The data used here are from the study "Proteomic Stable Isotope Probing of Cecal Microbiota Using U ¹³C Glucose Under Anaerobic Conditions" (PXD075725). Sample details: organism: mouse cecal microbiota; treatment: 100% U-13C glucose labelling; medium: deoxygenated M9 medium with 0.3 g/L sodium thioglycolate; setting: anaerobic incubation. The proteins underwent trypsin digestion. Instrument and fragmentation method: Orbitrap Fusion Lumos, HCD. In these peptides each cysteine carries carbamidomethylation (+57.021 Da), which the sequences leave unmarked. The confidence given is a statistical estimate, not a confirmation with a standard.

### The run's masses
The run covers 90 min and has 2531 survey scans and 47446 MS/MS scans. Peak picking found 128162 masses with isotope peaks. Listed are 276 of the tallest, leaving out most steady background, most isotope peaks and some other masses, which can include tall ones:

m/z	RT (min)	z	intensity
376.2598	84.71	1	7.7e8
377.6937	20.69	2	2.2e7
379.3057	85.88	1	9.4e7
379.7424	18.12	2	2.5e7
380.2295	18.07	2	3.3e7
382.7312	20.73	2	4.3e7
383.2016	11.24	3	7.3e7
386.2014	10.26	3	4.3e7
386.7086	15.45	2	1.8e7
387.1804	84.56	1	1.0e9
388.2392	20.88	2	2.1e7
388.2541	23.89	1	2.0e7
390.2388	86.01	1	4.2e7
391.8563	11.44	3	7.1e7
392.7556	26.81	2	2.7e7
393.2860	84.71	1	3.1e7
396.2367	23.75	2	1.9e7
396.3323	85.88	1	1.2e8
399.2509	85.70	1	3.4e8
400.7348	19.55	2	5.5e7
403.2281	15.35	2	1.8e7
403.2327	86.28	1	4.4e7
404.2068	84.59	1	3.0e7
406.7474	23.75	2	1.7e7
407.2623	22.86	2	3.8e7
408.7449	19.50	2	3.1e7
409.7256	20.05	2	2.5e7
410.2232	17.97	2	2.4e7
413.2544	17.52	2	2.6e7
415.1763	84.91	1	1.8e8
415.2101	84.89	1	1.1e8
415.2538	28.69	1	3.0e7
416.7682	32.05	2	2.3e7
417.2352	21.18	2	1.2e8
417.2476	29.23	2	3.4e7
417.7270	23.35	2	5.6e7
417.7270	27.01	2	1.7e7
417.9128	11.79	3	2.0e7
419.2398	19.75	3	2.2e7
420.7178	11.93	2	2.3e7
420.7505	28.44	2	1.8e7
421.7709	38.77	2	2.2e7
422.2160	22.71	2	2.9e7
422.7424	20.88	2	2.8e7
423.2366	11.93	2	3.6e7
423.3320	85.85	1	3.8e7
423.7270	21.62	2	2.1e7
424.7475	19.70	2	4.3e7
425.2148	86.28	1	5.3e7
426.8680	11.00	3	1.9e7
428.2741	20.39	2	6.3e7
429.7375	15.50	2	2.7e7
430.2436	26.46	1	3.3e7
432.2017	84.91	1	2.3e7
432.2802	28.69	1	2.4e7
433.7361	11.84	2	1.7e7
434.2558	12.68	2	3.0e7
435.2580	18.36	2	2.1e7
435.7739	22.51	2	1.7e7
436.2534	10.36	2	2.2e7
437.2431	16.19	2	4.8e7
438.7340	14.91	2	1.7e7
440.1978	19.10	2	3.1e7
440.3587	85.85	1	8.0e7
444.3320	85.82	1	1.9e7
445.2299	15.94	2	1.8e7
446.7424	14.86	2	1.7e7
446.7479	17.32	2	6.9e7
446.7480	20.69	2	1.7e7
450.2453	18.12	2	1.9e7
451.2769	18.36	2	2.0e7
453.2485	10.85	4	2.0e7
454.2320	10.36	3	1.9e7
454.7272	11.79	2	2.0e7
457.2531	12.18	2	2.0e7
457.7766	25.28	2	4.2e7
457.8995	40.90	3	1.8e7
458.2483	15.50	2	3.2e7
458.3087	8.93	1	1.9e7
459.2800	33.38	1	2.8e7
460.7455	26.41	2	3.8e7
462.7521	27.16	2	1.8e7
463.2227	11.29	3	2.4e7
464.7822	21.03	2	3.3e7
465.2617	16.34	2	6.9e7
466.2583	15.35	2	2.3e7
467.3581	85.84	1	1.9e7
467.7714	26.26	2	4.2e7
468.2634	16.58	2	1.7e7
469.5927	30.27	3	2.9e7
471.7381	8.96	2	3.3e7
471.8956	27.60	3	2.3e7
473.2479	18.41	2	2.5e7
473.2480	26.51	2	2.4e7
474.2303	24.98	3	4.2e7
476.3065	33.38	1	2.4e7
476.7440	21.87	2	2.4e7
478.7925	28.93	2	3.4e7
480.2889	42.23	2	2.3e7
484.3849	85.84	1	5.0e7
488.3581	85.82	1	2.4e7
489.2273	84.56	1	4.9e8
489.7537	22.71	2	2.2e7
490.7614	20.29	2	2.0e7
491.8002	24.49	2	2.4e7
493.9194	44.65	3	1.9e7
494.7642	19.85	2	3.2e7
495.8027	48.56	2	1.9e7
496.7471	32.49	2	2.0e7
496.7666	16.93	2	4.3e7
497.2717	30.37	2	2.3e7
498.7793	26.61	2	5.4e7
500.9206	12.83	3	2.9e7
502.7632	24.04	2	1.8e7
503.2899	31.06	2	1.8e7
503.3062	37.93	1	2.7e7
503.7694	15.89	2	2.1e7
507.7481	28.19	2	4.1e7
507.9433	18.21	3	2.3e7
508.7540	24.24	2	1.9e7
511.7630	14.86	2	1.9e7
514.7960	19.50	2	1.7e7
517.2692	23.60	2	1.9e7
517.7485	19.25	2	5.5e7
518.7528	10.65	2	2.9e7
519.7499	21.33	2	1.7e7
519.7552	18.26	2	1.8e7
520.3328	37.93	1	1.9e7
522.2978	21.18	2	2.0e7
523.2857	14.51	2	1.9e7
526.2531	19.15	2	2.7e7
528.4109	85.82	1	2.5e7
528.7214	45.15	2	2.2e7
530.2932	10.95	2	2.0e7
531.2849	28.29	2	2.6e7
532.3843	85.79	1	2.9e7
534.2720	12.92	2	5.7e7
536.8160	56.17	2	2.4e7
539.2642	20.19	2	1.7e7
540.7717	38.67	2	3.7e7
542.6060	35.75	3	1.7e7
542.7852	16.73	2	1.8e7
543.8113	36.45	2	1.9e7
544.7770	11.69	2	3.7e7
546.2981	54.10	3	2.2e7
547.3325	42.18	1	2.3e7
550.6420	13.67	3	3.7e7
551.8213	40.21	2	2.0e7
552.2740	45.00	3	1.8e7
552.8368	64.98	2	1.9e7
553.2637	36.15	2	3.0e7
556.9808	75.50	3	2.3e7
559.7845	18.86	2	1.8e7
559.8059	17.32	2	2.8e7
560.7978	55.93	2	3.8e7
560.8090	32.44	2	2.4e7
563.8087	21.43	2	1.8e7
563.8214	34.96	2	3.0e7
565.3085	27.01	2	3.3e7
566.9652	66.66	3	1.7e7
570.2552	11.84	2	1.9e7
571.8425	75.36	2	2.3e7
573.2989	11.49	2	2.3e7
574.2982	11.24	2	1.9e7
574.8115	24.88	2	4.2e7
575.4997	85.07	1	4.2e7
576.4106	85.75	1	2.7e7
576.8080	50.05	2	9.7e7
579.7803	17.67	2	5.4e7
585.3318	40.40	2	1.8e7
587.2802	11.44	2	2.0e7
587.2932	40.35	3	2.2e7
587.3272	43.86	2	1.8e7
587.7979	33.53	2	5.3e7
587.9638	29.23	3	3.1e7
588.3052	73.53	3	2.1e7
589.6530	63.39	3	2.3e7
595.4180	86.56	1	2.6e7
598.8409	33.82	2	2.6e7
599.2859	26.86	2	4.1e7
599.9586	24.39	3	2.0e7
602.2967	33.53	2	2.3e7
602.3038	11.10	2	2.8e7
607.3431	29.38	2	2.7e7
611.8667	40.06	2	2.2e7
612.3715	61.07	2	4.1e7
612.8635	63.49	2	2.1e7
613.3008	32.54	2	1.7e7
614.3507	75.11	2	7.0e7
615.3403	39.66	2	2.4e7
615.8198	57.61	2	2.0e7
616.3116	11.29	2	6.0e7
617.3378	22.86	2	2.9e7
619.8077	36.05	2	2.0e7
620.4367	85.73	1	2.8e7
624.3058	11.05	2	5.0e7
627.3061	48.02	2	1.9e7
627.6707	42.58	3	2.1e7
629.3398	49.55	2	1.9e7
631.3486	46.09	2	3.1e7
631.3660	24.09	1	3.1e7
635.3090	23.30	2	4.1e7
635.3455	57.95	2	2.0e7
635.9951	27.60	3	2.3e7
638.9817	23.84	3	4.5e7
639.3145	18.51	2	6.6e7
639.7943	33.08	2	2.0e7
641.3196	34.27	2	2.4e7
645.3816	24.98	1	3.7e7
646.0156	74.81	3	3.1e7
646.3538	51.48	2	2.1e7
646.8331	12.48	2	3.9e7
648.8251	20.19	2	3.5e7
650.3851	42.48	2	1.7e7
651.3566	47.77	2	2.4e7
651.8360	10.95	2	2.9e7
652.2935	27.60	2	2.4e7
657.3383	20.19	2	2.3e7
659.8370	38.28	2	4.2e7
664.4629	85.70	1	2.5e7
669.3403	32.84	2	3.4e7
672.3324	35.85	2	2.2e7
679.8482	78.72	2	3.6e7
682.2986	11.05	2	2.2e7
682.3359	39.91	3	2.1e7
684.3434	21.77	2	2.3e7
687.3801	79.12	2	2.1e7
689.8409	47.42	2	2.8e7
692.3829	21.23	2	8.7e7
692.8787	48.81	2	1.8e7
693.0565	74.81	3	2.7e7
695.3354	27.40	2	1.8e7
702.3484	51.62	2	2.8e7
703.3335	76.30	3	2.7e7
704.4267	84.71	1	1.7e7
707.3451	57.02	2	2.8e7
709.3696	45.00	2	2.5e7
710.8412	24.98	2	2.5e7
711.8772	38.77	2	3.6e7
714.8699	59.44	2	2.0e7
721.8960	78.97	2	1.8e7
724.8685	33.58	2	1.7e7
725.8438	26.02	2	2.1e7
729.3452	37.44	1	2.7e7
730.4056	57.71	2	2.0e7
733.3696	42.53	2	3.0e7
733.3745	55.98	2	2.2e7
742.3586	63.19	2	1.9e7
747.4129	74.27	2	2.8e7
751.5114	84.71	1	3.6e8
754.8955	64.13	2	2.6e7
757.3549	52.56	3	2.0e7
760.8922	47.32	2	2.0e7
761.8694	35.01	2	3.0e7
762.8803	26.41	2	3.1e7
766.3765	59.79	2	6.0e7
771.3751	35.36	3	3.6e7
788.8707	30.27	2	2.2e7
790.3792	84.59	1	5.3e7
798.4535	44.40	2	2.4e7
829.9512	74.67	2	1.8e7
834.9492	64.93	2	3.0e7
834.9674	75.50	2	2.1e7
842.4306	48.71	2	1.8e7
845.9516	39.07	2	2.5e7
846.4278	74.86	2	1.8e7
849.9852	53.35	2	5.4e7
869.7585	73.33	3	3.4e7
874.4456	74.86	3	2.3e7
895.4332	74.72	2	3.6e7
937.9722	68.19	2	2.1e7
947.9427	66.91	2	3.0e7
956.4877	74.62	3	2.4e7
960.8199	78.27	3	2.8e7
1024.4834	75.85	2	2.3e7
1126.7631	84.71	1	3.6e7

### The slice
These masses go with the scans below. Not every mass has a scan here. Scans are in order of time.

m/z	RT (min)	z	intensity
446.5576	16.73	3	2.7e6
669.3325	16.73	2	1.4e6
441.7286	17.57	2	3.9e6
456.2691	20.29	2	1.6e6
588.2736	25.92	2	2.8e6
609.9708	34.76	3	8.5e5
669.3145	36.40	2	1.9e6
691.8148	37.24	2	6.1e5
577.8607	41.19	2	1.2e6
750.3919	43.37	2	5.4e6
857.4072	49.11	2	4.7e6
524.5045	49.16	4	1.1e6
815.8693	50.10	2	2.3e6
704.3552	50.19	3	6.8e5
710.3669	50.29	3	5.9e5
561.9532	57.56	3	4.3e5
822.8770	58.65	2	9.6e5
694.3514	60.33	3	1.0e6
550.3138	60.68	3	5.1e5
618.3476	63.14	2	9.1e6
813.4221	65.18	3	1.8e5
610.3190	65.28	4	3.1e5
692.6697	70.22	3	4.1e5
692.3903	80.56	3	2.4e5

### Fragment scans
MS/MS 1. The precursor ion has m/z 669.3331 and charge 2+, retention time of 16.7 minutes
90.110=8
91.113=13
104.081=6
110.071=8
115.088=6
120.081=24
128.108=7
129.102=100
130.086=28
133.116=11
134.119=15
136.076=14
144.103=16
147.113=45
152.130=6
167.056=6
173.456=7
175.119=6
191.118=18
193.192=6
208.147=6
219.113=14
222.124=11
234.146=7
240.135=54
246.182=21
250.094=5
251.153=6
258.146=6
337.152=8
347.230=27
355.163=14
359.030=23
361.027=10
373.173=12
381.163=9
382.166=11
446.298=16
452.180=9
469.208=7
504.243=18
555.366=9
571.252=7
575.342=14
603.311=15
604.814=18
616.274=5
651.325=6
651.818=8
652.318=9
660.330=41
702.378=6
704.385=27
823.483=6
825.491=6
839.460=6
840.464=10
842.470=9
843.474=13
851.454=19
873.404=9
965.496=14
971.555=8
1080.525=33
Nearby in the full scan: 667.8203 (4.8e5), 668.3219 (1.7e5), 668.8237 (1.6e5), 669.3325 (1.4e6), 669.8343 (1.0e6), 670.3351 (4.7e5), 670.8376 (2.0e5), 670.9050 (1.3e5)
Likeliest peptide: EKDNFEEVTVK
Conf.: 99%
Runners-up: none found
Fragment matches:
- Imm-F, 120.08
- y(1)-H2O, 129.10
- y(1)-NH3, 130.09
- y(1), 147.11
- b(2)-H2O, 240.14
- y(2), 246.18
- b(2), 258.15
- y(3), 347.23
- b(3)-H2O, 355.16
- b(3), 373.17
- b(6)^2, 382.17
- y(4), 446.30
- b(4)-H2O, 469.21
- y(5), 575.34
- y(10)^2, 604.81
- b(5)-H2O, 616.27
- precursor-H2O^2, 660.33
- y(6), 704.39
- y(7), 851.45
- y(8), 965.50
- y(9), 1080.53

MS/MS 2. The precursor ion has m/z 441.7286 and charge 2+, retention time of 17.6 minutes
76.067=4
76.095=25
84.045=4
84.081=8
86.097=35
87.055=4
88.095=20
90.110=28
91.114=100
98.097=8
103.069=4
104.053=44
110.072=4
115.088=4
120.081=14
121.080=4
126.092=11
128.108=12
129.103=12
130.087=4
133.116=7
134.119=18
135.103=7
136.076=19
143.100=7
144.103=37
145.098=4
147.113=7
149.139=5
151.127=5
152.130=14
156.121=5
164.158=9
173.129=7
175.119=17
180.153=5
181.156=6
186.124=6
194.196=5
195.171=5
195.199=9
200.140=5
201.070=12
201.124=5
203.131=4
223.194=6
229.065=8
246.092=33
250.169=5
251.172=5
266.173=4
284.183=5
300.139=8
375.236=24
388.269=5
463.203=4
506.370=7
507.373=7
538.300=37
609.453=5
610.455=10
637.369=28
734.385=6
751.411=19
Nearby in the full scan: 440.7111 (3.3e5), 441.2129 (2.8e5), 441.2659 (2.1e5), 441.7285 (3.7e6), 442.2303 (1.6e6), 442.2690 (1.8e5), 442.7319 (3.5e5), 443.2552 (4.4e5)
Likeliest peptide: MNVYTVR
Conf.: 99%
Runners-up: none found
Fragment matches:
- Imm-N, 87.06
- Imm-M, 104.05
- Imm-Y, 136.08
- y(1), 175.12
- b(2)-NH3, 229.07
- b(2), 246.09
- y(3), 375.24
- y(4), 538.30
- y(5), 637.37
- y(6)-NH3, 734.39
- y(6), 751.41

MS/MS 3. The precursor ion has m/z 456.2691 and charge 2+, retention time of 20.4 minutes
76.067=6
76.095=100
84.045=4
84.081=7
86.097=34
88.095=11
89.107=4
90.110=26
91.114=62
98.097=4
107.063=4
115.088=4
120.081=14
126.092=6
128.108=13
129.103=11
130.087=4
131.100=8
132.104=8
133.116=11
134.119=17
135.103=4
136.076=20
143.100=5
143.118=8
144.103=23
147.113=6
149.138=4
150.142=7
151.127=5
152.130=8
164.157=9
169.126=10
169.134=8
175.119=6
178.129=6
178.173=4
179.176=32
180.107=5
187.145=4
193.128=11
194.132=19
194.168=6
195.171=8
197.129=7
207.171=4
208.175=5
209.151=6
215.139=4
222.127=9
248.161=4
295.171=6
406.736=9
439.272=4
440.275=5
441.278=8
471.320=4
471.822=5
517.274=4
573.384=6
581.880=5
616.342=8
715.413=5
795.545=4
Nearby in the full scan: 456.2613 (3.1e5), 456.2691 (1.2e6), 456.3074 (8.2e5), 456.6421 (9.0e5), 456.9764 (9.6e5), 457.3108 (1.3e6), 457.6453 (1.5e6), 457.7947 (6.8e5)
Likeliest peptide: VPVVLDGGR
Conf.: 90%
Runners-up: none found
Fragment matches:
- Imm-L/I, 86.10
- a(2), 169.13
- y(1), 175.12
- b(2), 197.13
- y(8)^2, 406.74
- y(5), 517.27
- y(6), 616.34
- y(7), 715.41

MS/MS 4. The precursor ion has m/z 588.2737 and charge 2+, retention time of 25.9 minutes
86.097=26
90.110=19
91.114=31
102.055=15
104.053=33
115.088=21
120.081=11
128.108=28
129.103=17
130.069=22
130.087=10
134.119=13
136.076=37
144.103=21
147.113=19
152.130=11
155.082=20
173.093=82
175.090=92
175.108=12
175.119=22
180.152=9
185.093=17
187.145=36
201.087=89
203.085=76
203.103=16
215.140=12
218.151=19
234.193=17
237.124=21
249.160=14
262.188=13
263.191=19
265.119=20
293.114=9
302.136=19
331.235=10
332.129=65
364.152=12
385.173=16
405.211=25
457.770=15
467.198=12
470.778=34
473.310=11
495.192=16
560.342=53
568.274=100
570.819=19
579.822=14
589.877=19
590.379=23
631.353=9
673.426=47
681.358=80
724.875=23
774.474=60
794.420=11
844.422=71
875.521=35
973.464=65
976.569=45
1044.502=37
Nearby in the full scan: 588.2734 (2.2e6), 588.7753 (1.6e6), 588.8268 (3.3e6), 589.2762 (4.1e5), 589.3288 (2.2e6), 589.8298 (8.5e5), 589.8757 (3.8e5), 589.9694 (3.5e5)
Likeliest peptide: MAEYIYTER
Conf.: 99%
Runners-up: none found
Fragment matches:
- Imm-L/I, 86.10
- Imm-E, 102.06
- Imm-M, 104.05
- Imm-Y, 136.08
- a(2), 175.09
- y(1), 175.12
- b(2), 203.09
- b(3), 332.13
- int(AEY), 364.15
- y(3), 405.21
- a(4), 467.20
- b(4), 495.19
- y(4), 568.27
- y(5), 681.36
- y(6), 844.42
- y(7), 973.46
- y(8), 1044.50

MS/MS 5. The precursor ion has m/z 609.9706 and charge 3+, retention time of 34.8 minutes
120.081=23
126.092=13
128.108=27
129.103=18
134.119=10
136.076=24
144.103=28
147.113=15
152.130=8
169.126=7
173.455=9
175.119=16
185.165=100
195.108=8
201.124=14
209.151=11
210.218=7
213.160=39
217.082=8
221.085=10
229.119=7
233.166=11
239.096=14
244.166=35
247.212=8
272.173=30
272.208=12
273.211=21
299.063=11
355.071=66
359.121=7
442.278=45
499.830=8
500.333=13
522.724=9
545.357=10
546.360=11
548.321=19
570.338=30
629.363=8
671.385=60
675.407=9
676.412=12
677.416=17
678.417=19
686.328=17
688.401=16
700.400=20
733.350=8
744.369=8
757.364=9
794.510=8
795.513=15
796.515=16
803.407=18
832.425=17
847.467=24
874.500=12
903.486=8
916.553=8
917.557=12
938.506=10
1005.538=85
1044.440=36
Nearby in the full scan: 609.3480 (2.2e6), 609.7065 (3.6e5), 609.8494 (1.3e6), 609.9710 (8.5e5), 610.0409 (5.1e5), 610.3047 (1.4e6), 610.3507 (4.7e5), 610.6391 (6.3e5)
Likeliest peptide: TFHSGGVAGDDITQGLPR
Conf.: 90%
Runners-up: none found
Fragment matches:
- Imm-F, 120.08
- y(1), 175.12
- y(2), 272.17
- int(AGDD), 359.12
- y(4), 442.28
- b(11)^2, 522.72
- y(5), 570.34
- y(6), 671.39
- b(7), 686.33
- b(8), 757.36
- b(11), 1044.44

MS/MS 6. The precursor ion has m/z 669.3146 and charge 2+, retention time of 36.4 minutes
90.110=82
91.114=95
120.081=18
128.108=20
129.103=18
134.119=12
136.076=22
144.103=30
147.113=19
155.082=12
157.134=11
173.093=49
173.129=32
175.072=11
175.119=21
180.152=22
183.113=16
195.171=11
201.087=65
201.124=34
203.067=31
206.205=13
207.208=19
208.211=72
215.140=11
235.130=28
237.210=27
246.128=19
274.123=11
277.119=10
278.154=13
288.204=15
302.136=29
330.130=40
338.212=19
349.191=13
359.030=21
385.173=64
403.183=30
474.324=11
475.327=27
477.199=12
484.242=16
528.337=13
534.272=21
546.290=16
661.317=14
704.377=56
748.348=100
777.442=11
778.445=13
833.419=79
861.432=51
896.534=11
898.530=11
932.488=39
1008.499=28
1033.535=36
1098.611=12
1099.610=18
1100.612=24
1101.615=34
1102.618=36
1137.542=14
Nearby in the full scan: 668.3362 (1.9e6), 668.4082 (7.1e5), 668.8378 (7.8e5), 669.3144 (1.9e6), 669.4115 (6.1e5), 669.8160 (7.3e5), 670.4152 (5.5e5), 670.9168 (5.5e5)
Likeliest peptide: AEEFISDEEIR
Conf.: 99%
Runners-up: none found
Fragment matches:
- Imm-F, 120.08
- a(2), 173.09
- y(1), 175.12
- b(2), 201.09
- y(2), 288.20
- a(3), 302.14
- b(3), 330.13
- b(4), 477.20
- y(4), 546.29
- y(5), 661.32
- y(6), 748.35
- y(7), 861.43
- y(8), 1008.50
- y(9), 1137.54

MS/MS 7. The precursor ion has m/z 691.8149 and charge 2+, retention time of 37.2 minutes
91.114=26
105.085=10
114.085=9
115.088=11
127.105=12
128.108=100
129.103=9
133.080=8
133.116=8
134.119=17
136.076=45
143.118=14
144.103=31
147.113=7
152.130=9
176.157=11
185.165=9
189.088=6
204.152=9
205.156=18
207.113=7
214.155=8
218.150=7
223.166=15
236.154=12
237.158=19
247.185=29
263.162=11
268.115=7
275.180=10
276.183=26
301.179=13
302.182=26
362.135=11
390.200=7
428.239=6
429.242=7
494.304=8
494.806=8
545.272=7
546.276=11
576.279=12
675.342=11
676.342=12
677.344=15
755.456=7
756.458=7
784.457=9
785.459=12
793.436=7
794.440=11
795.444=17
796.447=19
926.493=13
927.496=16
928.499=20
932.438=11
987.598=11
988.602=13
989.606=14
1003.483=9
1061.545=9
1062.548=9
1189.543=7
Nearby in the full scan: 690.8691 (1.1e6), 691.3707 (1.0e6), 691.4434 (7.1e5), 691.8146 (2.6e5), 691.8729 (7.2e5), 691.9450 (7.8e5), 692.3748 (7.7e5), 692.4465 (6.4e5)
Likeliest peptide: DTYADAAVWNEK
Conf.: 90%
Runners-up: none found
Fragment matches:
- y(1)-H2O, 129.10
- Imm-Y, 136.08
- y(1), 147.11
- a(2), 189.09
- b(3)-H2O, 362.14
- y(3), 390.20
- y(4), 576.28
- y(5), 675.34
- y(8), 932.44
- y(9), 1003.48

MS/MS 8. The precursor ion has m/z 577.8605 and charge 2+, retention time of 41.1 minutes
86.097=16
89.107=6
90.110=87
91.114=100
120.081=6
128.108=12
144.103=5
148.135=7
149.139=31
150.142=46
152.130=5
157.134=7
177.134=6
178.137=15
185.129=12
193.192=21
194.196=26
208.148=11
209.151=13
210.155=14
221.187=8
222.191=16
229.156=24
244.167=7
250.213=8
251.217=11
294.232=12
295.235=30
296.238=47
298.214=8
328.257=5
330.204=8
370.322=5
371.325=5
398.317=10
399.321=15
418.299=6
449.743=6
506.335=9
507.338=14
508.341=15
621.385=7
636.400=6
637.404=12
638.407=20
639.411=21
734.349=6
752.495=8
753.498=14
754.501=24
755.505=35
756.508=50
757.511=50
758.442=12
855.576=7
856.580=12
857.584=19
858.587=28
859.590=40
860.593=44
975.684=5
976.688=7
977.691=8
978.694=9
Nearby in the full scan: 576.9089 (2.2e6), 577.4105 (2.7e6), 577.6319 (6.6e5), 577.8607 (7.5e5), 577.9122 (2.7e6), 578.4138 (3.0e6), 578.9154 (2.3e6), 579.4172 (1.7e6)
Likeliest peptide: IALVTSGGIVPK
Conf.: 90%
Runners-up: none found
Fragment matches:
- Imm-L/I, 86.10
- a(2), 157.13
- b(2), 185.13
- y(2), 244.17
- b(3), 298.21
- y(8), 758.44

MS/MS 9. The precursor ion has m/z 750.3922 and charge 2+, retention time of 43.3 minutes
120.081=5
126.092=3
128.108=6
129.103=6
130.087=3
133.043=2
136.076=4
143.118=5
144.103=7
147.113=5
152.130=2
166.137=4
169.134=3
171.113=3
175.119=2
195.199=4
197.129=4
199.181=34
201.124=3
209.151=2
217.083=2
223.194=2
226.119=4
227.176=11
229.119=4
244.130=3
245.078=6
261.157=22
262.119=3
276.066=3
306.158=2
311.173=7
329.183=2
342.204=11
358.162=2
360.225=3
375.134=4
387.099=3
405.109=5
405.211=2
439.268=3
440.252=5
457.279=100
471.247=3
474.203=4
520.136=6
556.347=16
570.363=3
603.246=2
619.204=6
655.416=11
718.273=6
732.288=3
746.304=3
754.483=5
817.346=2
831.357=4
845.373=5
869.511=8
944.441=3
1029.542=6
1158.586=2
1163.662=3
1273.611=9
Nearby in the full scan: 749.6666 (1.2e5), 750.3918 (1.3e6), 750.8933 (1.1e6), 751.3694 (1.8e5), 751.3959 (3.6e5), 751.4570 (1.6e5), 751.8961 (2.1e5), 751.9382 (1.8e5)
Likeliest peptide: LLDECDVVVPVNK
Conf.: 99%
Runners-up: none found
Fragment matches:
- y(1)-H2O, 129.10
- y(1)-NH3, 130.09
- Imm-C(cam), 133.04
- y(1), 147.11
- int(VP-CO), 169.13
- int(VP), 197.13
- a(2), 199.18
- int(LD-CO), 201.12
- int(DE-CO), 217.08
- b(2), 227.18
- int(LD), 229.12
- y(2)-NH3, 244.13
- int(DE), 245.08
- y(2), 261.16
- int(CD), 276.07
- int(PVN), 311.17
- b(3), 342.20
- int(LDE), 358.16
- y(3), 360.23
- int(CDV), 375.13
- int(DEC-H2O), 387.10
- int(DEC), 405.11
- y(4)-H2O, 439.27
- y(4)-NH3, 440.25
- y(4), 457.28
- b(4), 471.25
- int(CDVV), 474.20
- int(DECD), 520.14
- y(5), 556.35
- y(6), 655.42
- b(6), 746.30
- y(7), 754.48
- b(7), 845.37
- y(8), 869.51
- b(8), 944.44
- y(9), 1029.54
- y(10), 1158.59
- y(11), 1273.61

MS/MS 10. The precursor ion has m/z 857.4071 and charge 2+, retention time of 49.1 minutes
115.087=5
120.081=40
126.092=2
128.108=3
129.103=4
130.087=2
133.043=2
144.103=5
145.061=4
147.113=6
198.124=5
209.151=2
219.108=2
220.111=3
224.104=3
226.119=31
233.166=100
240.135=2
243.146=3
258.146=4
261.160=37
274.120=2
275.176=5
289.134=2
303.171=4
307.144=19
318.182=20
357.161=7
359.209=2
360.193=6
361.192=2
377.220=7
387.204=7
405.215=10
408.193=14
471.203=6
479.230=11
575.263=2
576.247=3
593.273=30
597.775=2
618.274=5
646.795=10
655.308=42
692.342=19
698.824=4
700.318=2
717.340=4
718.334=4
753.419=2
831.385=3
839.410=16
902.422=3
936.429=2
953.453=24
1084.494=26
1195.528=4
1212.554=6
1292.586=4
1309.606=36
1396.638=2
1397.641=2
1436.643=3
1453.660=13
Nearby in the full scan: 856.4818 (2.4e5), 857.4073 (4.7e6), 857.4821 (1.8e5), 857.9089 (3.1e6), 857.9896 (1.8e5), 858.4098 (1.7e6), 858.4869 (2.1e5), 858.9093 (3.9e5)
Likeliest peptide: FIGSPQMNFVNATCK
Conf.: 99%
Runners-up: none found
Fragment matches:
- Imm-F, 120.08
- y(1)-H2O, 129.10
- y(1)-NH3, 130.09
- Imm-C(cam), 133.04
- int(GS), 145.06
- y(1), 147.11
- int(PQ-CO), 198.12
- int(PQ), 226.12
- a(2), 233.17
- int(IGS-H2O), 240.14
- int(IGS), 258.15
- b(2), 261.16
- y(2)-H2O, 289.13
- y(2), 307.14
- b(3), 318.18
- int(PQM), 357.16
- a(4), 377.22
- b(4)-H2O, 387.20
- b(4), 405.22
- y(3), 408.19
- int(PQMN), 471.20
- y(4), 479.23
- y(5)-H2O, 575.26
- y(5)-NH3, 576.25
- y(5), 593.27
- y(10)-H2O^2, 597.78
- int(PQMNF), 618.27
- y(11)-NH3^2, 646.80
- y(11)^2, 655.31
- y(6), 692.34
- y(12)^2, 698.82
- int(PQMNFV), 717.34
- y(13)-H2O^2, 718.33
- y(7), 839.41
- y(8)-NH3, 936.43
- y(8), 953.45
- y(9), 1084.49
- y(10)-NH3, 1195.53
- y(10), 1212.55
- y(11)-NH3, 1292.59
- y(11), 1309.61
- y(12), 1396.64
- y(12)+i, 1397.64
- y(13)-NH3, 1436.64
- y(13), 1453.66

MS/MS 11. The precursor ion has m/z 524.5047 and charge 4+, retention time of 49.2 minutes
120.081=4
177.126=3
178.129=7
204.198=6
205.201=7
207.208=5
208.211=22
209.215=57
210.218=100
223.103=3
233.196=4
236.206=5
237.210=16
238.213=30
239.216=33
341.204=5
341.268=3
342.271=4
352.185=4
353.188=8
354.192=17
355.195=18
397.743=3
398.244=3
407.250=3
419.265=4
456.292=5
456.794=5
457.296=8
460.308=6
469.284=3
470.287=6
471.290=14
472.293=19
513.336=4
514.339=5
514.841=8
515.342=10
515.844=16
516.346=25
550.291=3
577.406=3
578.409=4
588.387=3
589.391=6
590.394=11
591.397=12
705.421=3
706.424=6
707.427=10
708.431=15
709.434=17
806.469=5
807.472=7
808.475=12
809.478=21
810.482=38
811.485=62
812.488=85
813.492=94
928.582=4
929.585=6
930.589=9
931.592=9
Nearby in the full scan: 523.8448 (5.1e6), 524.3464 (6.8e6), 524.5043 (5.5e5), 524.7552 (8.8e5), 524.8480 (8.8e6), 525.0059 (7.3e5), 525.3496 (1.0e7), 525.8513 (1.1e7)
Likeliest peptide: TGEYFDSPVTIGHMHYLK
Conf.: 60%
Runners-up: none found
Fragment matches:
- Imm-F, 120.08
- y(9)^2, 550.29

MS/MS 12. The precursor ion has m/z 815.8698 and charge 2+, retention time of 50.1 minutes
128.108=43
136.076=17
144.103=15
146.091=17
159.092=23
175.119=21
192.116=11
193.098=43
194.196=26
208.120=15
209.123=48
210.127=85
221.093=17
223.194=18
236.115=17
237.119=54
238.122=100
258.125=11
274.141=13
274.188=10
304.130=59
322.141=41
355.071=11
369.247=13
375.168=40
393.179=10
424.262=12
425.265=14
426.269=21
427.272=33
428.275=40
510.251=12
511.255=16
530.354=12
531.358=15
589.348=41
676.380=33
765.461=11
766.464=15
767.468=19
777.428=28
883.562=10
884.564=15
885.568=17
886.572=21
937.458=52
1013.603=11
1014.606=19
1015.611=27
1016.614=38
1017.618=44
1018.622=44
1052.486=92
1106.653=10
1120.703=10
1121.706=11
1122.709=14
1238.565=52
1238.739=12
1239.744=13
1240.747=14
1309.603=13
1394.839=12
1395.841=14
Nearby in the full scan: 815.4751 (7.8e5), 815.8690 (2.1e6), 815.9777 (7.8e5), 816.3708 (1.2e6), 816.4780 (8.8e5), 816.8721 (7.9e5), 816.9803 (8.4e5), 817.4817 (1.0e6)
Likeliest peptide: GYTAWDCTSPAFVR
Conf.: 99%
Runners-up: none found
Fragment matches:
- Imm-Y, 136.08
- Imm-W, 159.09
- y(1), 175.12
- a(2), 193.10
- b(2), 221.09
- y(2), 274.19
- b(3)-H2O, 304.13
- b(3), 322.14
- b(4)-H2O, 375.17
- b(4), 393.18
- y(5), 589.35
- y(6), 676.38
- y(7), 777.43
- y(8), 937.46
- y(9), 1052.49
- y(10), 1238.57
- y(11), 1309.60

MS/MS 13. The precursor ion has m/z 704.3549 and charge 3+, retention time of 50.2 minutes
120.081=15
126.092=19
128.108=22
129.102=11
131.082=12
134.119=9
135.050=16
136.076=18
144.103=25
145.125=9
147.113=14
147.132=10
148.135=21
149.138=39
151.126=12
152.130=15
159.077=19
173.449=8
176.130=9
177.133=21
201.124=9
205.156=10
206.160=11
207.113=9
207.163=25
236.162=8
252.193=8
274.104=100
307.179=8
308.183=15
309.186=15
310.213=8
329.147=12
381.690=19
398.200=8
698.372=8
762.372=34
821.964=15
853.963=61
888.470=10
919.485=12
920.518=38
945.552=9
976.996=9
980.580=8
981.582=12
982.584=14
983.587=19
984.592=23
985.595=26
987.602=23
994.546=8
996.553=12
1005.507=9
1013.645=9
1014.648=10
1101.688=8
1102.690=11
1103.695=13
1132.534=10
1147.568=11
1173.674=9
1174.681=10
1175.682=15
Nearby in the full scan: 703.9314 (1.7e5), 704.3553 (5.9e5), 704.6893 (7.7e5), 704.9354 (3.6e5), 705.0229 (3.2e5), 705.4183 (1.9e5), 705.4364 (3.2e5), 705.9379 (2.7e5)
Likeliest peptide: TGDMPLVLHGGTGIPED[Methyl]M[Oxidation]IK
Conf.: 25%
Runners-up: TGDMPLVLHGGTGIPE[Methyl]DM[Oxidation]IK (15%)
The peaks do not settle the modification site.
Fragment matches, assuming the first:
- y(1)-H2O, 129.10
- a(2), 131.08
- y(1), 147.11
- b(2), 159.08
- b(3), 274.10
- int(PLV), 310.21
- y(6)^2, 381.69
- y(6)-CH4SO, 698.37
- y(6), 762.37
- y(16)-CH4SO^2, 821.96
- y(16)^2, 853.96
- y(17)^2, 919.49
- y(18)^2, 977.00
- y(19)^2, 1005.51
- y(11), 1147.57

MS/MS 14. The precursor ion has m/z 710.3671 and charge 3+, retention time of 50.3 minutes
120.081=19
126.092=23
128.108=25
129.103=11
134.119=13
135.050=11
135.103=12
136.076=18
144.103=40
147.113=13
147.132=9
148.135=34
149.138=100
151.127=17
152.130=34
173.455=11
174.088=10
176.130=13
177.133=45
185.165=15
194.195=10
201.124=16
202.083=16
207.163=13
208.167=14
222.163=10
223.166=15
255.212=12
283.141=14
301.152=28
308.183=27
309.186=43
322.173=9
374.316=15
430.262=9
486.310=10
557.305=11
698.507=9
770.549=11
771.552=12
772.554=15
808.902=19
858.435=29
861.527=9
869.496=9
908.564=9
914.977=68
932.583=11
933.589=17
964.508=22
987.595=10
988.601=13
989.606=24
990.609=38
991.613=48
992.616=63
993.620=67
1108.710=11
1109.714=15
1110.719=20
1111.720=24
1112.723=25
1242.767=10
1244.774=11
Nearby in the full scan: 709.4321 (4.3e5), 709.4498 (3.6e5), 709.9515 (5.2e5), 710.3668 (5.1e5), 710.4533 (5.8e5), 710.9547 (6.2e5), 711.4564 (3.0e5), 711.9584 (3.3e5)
Likeliest peptide: NSVLVLRPADAEETTEAWK
Conf.: 90%
Runners-up: none found
Fragment matches:
- y(1)-H2O, 129.10
- y(1), 147.11
- a(2), 174.09
- b(2), 202.08
- b(3)-H2O, 283.14
- b(3), 301.15
- y(14)^2, 808.90
- y(15)^2, 858.44
- b(8)-H2O, 861.53
- y(16)^2, 914.98
- y(17)^2, 964.51

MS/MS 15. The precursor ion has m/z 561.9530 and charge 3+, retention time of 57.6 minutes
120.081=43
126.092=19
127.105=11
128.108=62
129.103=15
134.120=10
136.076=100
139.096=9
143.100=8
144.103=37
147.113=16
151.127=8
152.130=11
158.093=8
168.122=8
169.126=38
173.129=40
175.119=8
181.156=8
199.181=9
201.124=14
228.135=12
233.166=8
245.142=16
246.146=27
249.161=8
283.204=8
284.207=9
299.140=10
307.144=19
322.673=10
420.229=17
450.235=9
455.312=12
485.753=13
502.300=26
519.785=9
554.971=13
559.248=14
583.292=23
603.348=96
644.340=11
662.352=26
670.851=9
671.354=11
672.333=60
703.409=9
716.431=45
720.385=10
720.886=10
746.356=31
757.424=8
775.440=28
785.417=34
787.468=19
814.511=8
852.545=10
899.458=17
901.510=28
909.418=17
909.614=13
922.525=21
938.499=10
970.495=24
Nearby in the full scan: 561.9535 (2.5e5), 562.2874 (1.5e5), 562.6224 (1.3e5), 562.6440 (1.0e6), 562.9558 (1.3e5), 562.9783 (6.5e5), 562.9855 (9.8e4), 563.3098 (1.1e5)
Likeliest peptide: KQLEYLYYYLCK
Conf.: 99%
Runners-up: none found
Fragment matches:
- y(1)-H2O, 129.10
- Imm-Y, 136.08
- y(1), 147.11
- y(2), 307.14
- b(5)-H2O^2, 322.67
- y(3), 420.23
- y(4), 583.29
- b(5)-H2O, 644.34
- b(5), 662.35
- y(5), 746.36
- b(6)-H2O, 757.42
- b(6), 775.44
- y(6), 909.42
- b(7), 938.50

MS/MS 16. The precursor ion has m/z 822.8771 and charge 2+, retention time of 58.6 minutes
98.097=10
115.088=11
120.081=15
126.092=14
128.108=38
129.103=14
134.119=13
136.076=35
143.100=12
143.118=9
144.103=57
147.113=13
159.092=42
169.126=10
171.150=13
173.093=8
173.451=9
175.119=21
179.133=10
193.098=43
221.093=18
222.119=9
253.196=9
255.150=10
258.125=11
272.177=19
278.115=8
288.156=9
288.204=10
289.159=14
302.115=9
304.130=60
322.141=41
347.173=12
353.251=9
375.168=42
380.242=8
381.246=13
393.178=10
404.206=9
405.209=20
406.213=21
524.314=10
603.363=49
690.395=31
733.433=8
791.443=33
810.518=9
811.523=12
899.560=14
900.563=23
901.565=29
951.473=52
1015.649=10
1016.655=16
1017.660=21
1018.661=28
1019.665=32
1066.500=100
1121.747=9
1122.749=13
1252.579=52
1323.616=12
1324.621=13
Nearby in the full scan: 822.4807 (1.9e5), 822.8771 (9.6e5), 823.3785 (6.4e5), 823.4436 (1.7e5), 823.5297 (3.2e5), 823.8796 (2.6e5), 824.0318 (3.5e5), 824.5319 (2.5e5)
Likeliest peptide: GYTAWDCTSPAFVR[Methyl]
Conf.: 35%
Runners-up: none found
Fragment matches:
- Imm-F, 120.08
- Imm-Y, 136.08
- Imm-W, 159.09
- int(TA), 173.09
- a(2), 193.10
- b(2), 221.09
- int(AW), 258.13
- y(2), 288.20
- int(WD), 302.12
- b(3)-H2O, 304.13
- b(3), 322.14
- b(4)-H2O, 375.17
- b(4), 393.18
- y(5), 603.36
- y(6), 690.40
- y(7), 791.44
- y(8), 951.47
- y(9), 1066.50
- y(10), 1252.58
- y(11), 1323.62
- y(11)+i, 1324.62

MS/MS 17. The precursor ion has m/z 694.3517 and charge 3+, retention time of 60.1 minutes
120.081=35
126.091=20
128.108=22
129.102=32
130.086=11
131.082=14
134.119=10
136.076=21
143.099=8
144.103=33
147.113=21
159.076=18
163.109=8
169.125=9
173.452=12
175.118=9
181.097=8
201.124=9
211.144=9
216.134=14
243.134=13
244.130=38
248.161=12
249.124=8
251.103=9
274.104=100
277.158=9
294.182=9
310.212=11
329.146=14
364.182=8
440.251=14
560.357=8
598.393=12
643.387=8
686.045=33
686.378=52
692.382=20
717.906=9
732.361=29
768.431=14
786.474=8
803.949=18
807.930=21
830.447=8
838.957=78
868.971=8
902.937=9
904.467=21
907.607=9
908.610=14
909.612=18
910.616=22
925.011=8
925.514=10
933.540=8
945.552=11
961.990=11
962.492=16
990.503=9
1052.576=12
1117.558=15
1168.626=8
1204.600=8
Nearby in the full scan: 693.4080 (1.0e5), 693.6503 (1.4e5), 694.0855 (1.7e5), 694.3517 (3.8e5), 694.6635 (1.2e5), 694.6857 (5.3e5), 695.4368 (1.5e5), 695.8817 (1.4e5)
Likeliest peptide: TGDMPLVLHGGTGIPEDMIK
Conf.: 90%
Runners-up: none found
Fragment matches:
- y(1)-H2O, 129.10
- y(1)-NH3, 130.09
- a(2), 131.08
- y(1), 147.11
- b(2), 159.08
- b(3), 274.10
- int(PLV), 310.21
- int(PLVLH), 560.36
- y(6), 732.36
- y(16)-NH3^2, 830.45
- y(16)^2, 838.96
- y(18)^2, 961.99
- y(18)^2+i, 962.49
- y(19)^2, 990.50
- y(11), 1117.56

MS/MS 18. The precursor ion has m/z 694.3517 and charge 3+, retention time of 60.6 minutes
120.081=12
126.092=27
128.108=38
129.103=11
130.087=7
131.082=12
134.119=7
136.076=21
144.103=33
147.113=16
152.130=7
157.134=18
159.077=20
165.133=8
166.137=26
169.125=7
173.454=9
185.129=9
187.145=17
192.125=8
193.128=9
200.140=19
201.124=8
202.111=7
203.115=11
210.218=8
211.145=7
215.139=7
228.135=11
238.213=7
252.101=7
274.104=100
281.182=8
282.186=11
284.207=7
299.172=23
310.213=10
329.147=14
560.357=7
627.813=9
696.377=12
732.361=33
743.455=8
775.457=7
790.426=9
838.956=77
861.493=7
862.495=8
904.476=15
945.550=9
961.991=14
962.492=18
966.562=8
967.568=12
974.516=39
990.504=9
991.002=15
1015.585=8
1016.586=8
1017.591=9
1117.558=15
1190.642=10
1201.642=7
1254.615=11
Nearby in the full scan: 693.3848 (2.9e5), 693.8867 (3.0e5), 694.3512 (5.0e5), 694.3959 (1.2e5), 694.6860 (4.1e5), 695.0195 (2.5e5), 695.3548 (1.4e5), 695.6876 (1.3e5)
Same precursor as scan 17 and at about the same time. Shared peaks include scan 17's b(2), b(3), y(1), y(6), y(11), y(16)^2, y(18)^2 and y(19)^2.
Likeliest peptide: TGDMPLVLHGGTGIPEDMIK
Conf.: 90%
Runners-up: none found
Fragment matches:
- y(1)-H2O, 129.10
- y(1)-NH3, 130.09
- a(2), 131.08
- y(1), 147.11
- b(2), 159.08
- b(3), 274.10
- int(PLV), 310.21
- int(PLVLH), 560.36
- y(12)^2, 627.81
- y(6), 732.36
- y(15)^2, 790.43
- y(16)^2, 838.96
- y(17)^2, 904.48
- y(18)^2, 961.99
- y(18)^2+i, 962.49
- y(19)^2, 990.50
- y(19)^2+i, 991.00
- y(11), 1117.56
- y(12), 1254.62

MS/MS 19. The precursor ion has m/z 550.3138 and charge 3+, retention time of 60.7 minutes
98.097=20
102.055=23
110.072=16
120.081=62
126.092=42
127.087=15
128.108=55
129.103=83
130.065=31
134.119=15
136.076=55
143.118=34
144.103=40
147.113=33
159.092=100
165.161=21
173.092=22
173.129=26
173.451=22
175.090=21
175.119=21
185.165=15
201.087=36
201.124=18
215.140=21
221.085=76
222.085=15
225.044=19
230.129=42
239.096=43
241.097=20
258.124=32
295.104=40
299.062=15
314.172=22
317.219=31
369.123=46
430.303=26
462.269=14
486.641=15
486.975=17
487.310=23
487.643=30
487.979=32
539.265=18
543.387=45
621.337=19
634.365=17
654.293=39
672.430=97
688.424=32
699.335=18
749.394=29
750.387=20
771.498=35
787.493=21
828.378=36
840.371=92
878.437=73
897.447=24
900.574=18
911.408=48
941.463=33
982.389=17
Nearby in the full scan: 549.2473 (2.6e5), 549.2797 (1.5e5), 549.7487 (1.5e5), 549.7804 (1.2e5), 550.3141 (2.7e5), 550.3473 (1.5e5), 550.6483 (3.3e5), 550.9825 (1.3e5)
Likeliest peptide: GVLHLNDEVEILGIK
Conf.: 99%
Runners-up: none found
Fragment matches:
- Imm-E, 102.06
- Imm-H, 110.07
- a(2), 129.10
- y(1), 147.11
- y(3), 317.22
- y(4), 430.30
- y(5), 543.39
- b(6), 634.37
- y(6), 672.43
- b(7), 749.39
- y(7), 771.50
- b(8), 878.44

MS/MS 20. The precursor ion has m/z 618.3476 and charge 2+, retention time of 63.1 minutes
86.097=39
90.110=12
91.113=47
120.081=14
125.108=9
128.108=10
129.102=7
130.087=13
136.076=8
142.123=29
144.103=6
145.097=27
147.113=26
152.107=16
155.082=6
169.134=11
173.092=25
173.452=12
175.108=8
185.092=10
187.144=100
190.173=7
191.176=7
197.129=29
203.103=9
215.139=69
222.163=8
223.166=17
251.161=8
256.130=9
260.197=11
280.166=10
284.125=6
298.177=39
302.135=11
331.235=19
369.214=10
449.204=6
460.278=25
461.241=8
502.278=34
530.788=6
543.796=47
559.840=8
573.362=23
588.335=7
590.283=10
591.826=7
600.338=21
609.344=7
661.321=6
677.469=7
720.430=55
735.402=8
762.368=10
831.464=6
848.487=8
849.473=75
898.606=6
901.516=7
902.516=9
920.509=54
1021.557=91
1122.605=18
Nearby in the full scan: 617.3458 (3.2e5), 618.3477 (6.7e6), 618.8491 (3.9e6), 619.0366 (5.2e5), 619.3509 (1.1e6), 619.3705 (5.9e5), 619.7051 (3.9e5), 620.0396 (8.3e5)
Likeliest peptide: LTTAEFIEAIK
Conf.: 99%
Runners-up: none found
Fragment matches:
- Imm-L/I, 86.10
- Imm-F, 120.08
- y(1)-H2O, 129.10
- y(1)-NH3, 130.09
- int(TA-CO), 145.10
- y(1), 147.11
- int(TA-H2O), 155.08
- int(TA), 173.09
- int(TT-CO), 175.11
- int(TT-H2O), 185.09
- a(2), 187.14
- b(2)-H2O, 197.13
- int(TT), 203.10
- b(2), 215.14
- y(2), 260.20
- int(TAE-H2O), 284.13
- b(3)-H2O, 298.18
- int(TAE), 302.14
- y(3), 331.24
- b(4)-H2O, 369.21
- int(TAEF), 449.20
- y(4), 460.28
- int(AEFI), 461.24
- y(9)-H2O^2, 502.28
- y(5), 573.36
- precursor-H2O^2, 609.34
- y(6), 720.43
- y(7)-H2O, 831.46
- y(7), 849.47
- y(8), 920.51
- y(9), 1021.56
- y(10), 1122.61

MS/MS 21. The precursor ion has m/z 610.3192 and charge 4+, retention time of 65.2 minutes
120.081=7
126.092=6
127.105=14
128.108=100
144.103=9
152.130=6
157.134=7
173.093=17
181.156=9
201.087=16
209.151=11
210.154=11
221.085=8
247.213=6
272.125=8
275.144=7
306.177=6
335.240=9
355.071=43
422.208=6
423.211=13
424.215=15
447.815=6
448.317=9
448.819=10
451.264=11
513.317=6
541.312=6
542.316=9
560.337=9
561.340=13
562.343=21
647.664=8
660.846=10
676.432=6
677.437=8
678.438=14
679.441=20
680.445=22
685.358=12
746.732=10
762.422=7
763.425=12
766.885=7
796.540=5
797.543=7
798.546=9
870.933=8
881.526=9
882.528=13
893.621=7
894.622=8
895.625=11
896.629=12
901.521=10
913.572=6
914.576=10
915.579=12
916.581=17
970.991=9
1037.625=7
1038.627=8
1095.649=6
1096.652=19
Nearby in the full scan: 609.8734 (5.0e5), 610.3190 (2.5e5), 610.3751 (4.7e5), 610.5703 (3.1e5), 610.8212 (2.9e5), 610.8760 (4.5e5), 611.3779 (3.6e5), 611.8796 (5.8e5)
Likeliest peptide: AEAIISIAHPDFRDELIAEAEK
Conf.: 90%
Runners-up: none found
Fragment matches:
- Imm-F, 120.08
- a(2), 173.09
- b(2), 201.09
- b(3), 272.13
- y(17)^3, 647.66
- y(11)^2, 660.85
- y(18)^3, 685.36
- y(20)^3, 746.73
- y(13)^2, 766.89
- y(15)^2, 870.93
- y(17)^2, 970.99

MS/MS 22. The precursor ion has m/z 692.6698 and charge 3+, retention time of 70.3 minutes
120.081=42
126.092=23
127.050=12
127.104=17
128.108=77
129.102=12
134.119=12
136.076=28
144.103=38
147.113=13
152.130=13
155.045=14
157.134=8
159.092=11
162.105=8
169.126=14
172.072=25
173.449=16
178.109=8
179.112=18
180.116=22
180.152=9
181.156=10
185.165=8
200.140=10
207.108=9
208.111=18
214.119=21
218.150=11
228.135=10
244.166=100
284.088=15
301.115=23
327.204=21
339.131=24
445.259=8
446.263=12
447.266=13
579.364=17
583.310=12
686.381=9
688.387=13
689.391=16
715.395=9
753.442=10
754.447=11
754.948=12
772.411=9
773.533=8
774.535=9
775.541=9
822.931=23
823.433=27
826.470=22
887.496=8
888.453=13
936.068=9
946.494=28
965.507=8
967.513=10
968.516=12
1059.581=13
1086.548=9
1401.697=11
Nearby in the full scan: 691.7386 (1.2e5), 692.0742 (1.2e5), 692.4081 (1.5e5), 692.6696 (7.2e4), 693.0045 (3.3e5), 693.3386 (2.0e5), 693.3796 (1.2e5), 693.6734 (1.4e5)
Likeliest peptide: GNEMTDVLNEFPELKDPK
Conf.: 90%
Runners-up: none found
Fragment matches:
- Imm-F, 120.08
- y(1)-H2O, 129.10
- y(1), 147.11
- b(2)-NH3, 155.05
- b(2), 172.07
- y(2), 244.17
- b(3)-NH3, 284.09
- b(3), 301.12
- int(VLN), 327.20
- int(PELKD), 583.31
- y(13)^2, 772.41
- y(14)^2, 822.93
- y(14)^2+i, 823.43
- y(7), 826.47
- y(15)^2, 888.45

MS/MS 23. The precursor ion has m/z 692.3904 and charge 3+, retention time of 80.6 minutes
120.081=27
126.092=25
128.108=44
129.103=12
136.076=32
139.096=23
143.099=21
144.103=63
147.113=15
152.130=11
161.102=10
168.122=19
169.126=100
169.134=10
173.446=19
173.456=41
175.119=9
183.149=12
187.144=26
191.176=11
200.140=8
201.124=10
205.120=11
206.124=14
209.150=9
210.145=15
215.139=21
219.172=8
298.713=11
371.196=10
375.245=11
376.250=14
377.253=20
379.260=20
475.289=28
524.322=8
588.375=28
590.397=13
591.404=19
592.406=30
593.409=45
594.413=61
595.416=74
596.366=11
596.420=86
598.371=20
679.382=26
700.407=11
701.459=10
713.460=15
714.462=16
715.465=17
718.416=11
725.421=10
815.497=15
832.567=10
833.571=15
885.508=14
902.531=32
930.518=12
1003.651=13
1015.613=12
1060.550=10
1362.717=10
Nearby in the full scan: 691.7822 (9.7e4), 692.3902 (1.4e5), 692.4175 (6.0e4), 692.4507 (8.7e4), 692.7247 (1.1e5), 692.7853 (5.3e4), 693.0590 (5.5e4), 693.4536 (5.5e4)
Likeliest peptide: TLLYQVPGGMLSNLISQLK
Conf.: 99%
Runners-up: none found
Fragment matches:
- y(1)-H2O, 129.10
- Imm-Y, 136.08
- y(1), 147.11
- a(2), 187.14
- b(2), 215.14
- y(4), 475.29
- y(5), 588.38
- y(13)^2, 679.38
- b(6)-H2O, 700.41
- y(6), 701.46
- b(6), 718.42
- y(7), 815.50
- y(8)-NH3, 885.51
- y(8), 902.53
- y(9), 1015.61
- b(10), 1060.55

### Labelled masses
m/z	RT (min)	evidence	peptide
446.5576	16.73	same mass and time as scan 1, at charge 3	EKDNFEEVTVK
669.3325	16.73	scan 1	EKDNFEEVTVK
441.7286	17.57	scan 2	MNVYTVR
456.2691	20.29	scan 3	VPVVLDGGR
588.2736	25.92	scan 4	MAEYIYTER
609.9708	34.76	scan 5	TFHSGGVAGDDITQGLPR
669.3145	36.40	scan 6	AEEFISDEEIR
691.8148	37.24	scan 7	DTYADAAVWNEK
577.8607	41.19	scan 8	IALVTSGGIVPK
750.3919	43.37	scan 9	LLDECDVVVPVNK
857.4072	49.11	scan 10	FIGSPQMNFVNATCK
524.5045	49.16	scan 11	TGEYFDSPVTIGHMHYLK (uncertain)
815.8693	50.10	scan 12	GYTAWDCTSPAFVR
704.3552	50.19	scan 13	TGDMPLVLHGGTGIPED[Methyl]M[Oxidation]IK (only a guess)
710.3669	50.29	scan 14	NSVLVLRPADAEETTEAWK
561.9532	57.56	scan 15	KQLEYLYYYLCK
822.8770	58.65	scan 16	GYTAWDCTSPAFVR[Methyl] (only a guess)
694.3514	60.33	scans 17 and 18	TGDMPLVLHGGTGIPEDMIK
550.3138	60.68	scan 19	GVLHLNDEVEILGIK
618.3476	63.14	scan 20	LTTAEFIEAIK
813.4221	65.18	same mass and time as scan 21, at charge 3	AEAIISIAHPDFRDELIAEAEK
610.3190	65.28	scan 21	AEAIISIAHPDFRDELIAEAEK
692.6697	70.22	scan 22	GNEMTDVLNEFPELKDPK
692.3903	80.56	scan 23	TLLYQVPGGMLSNLISQLK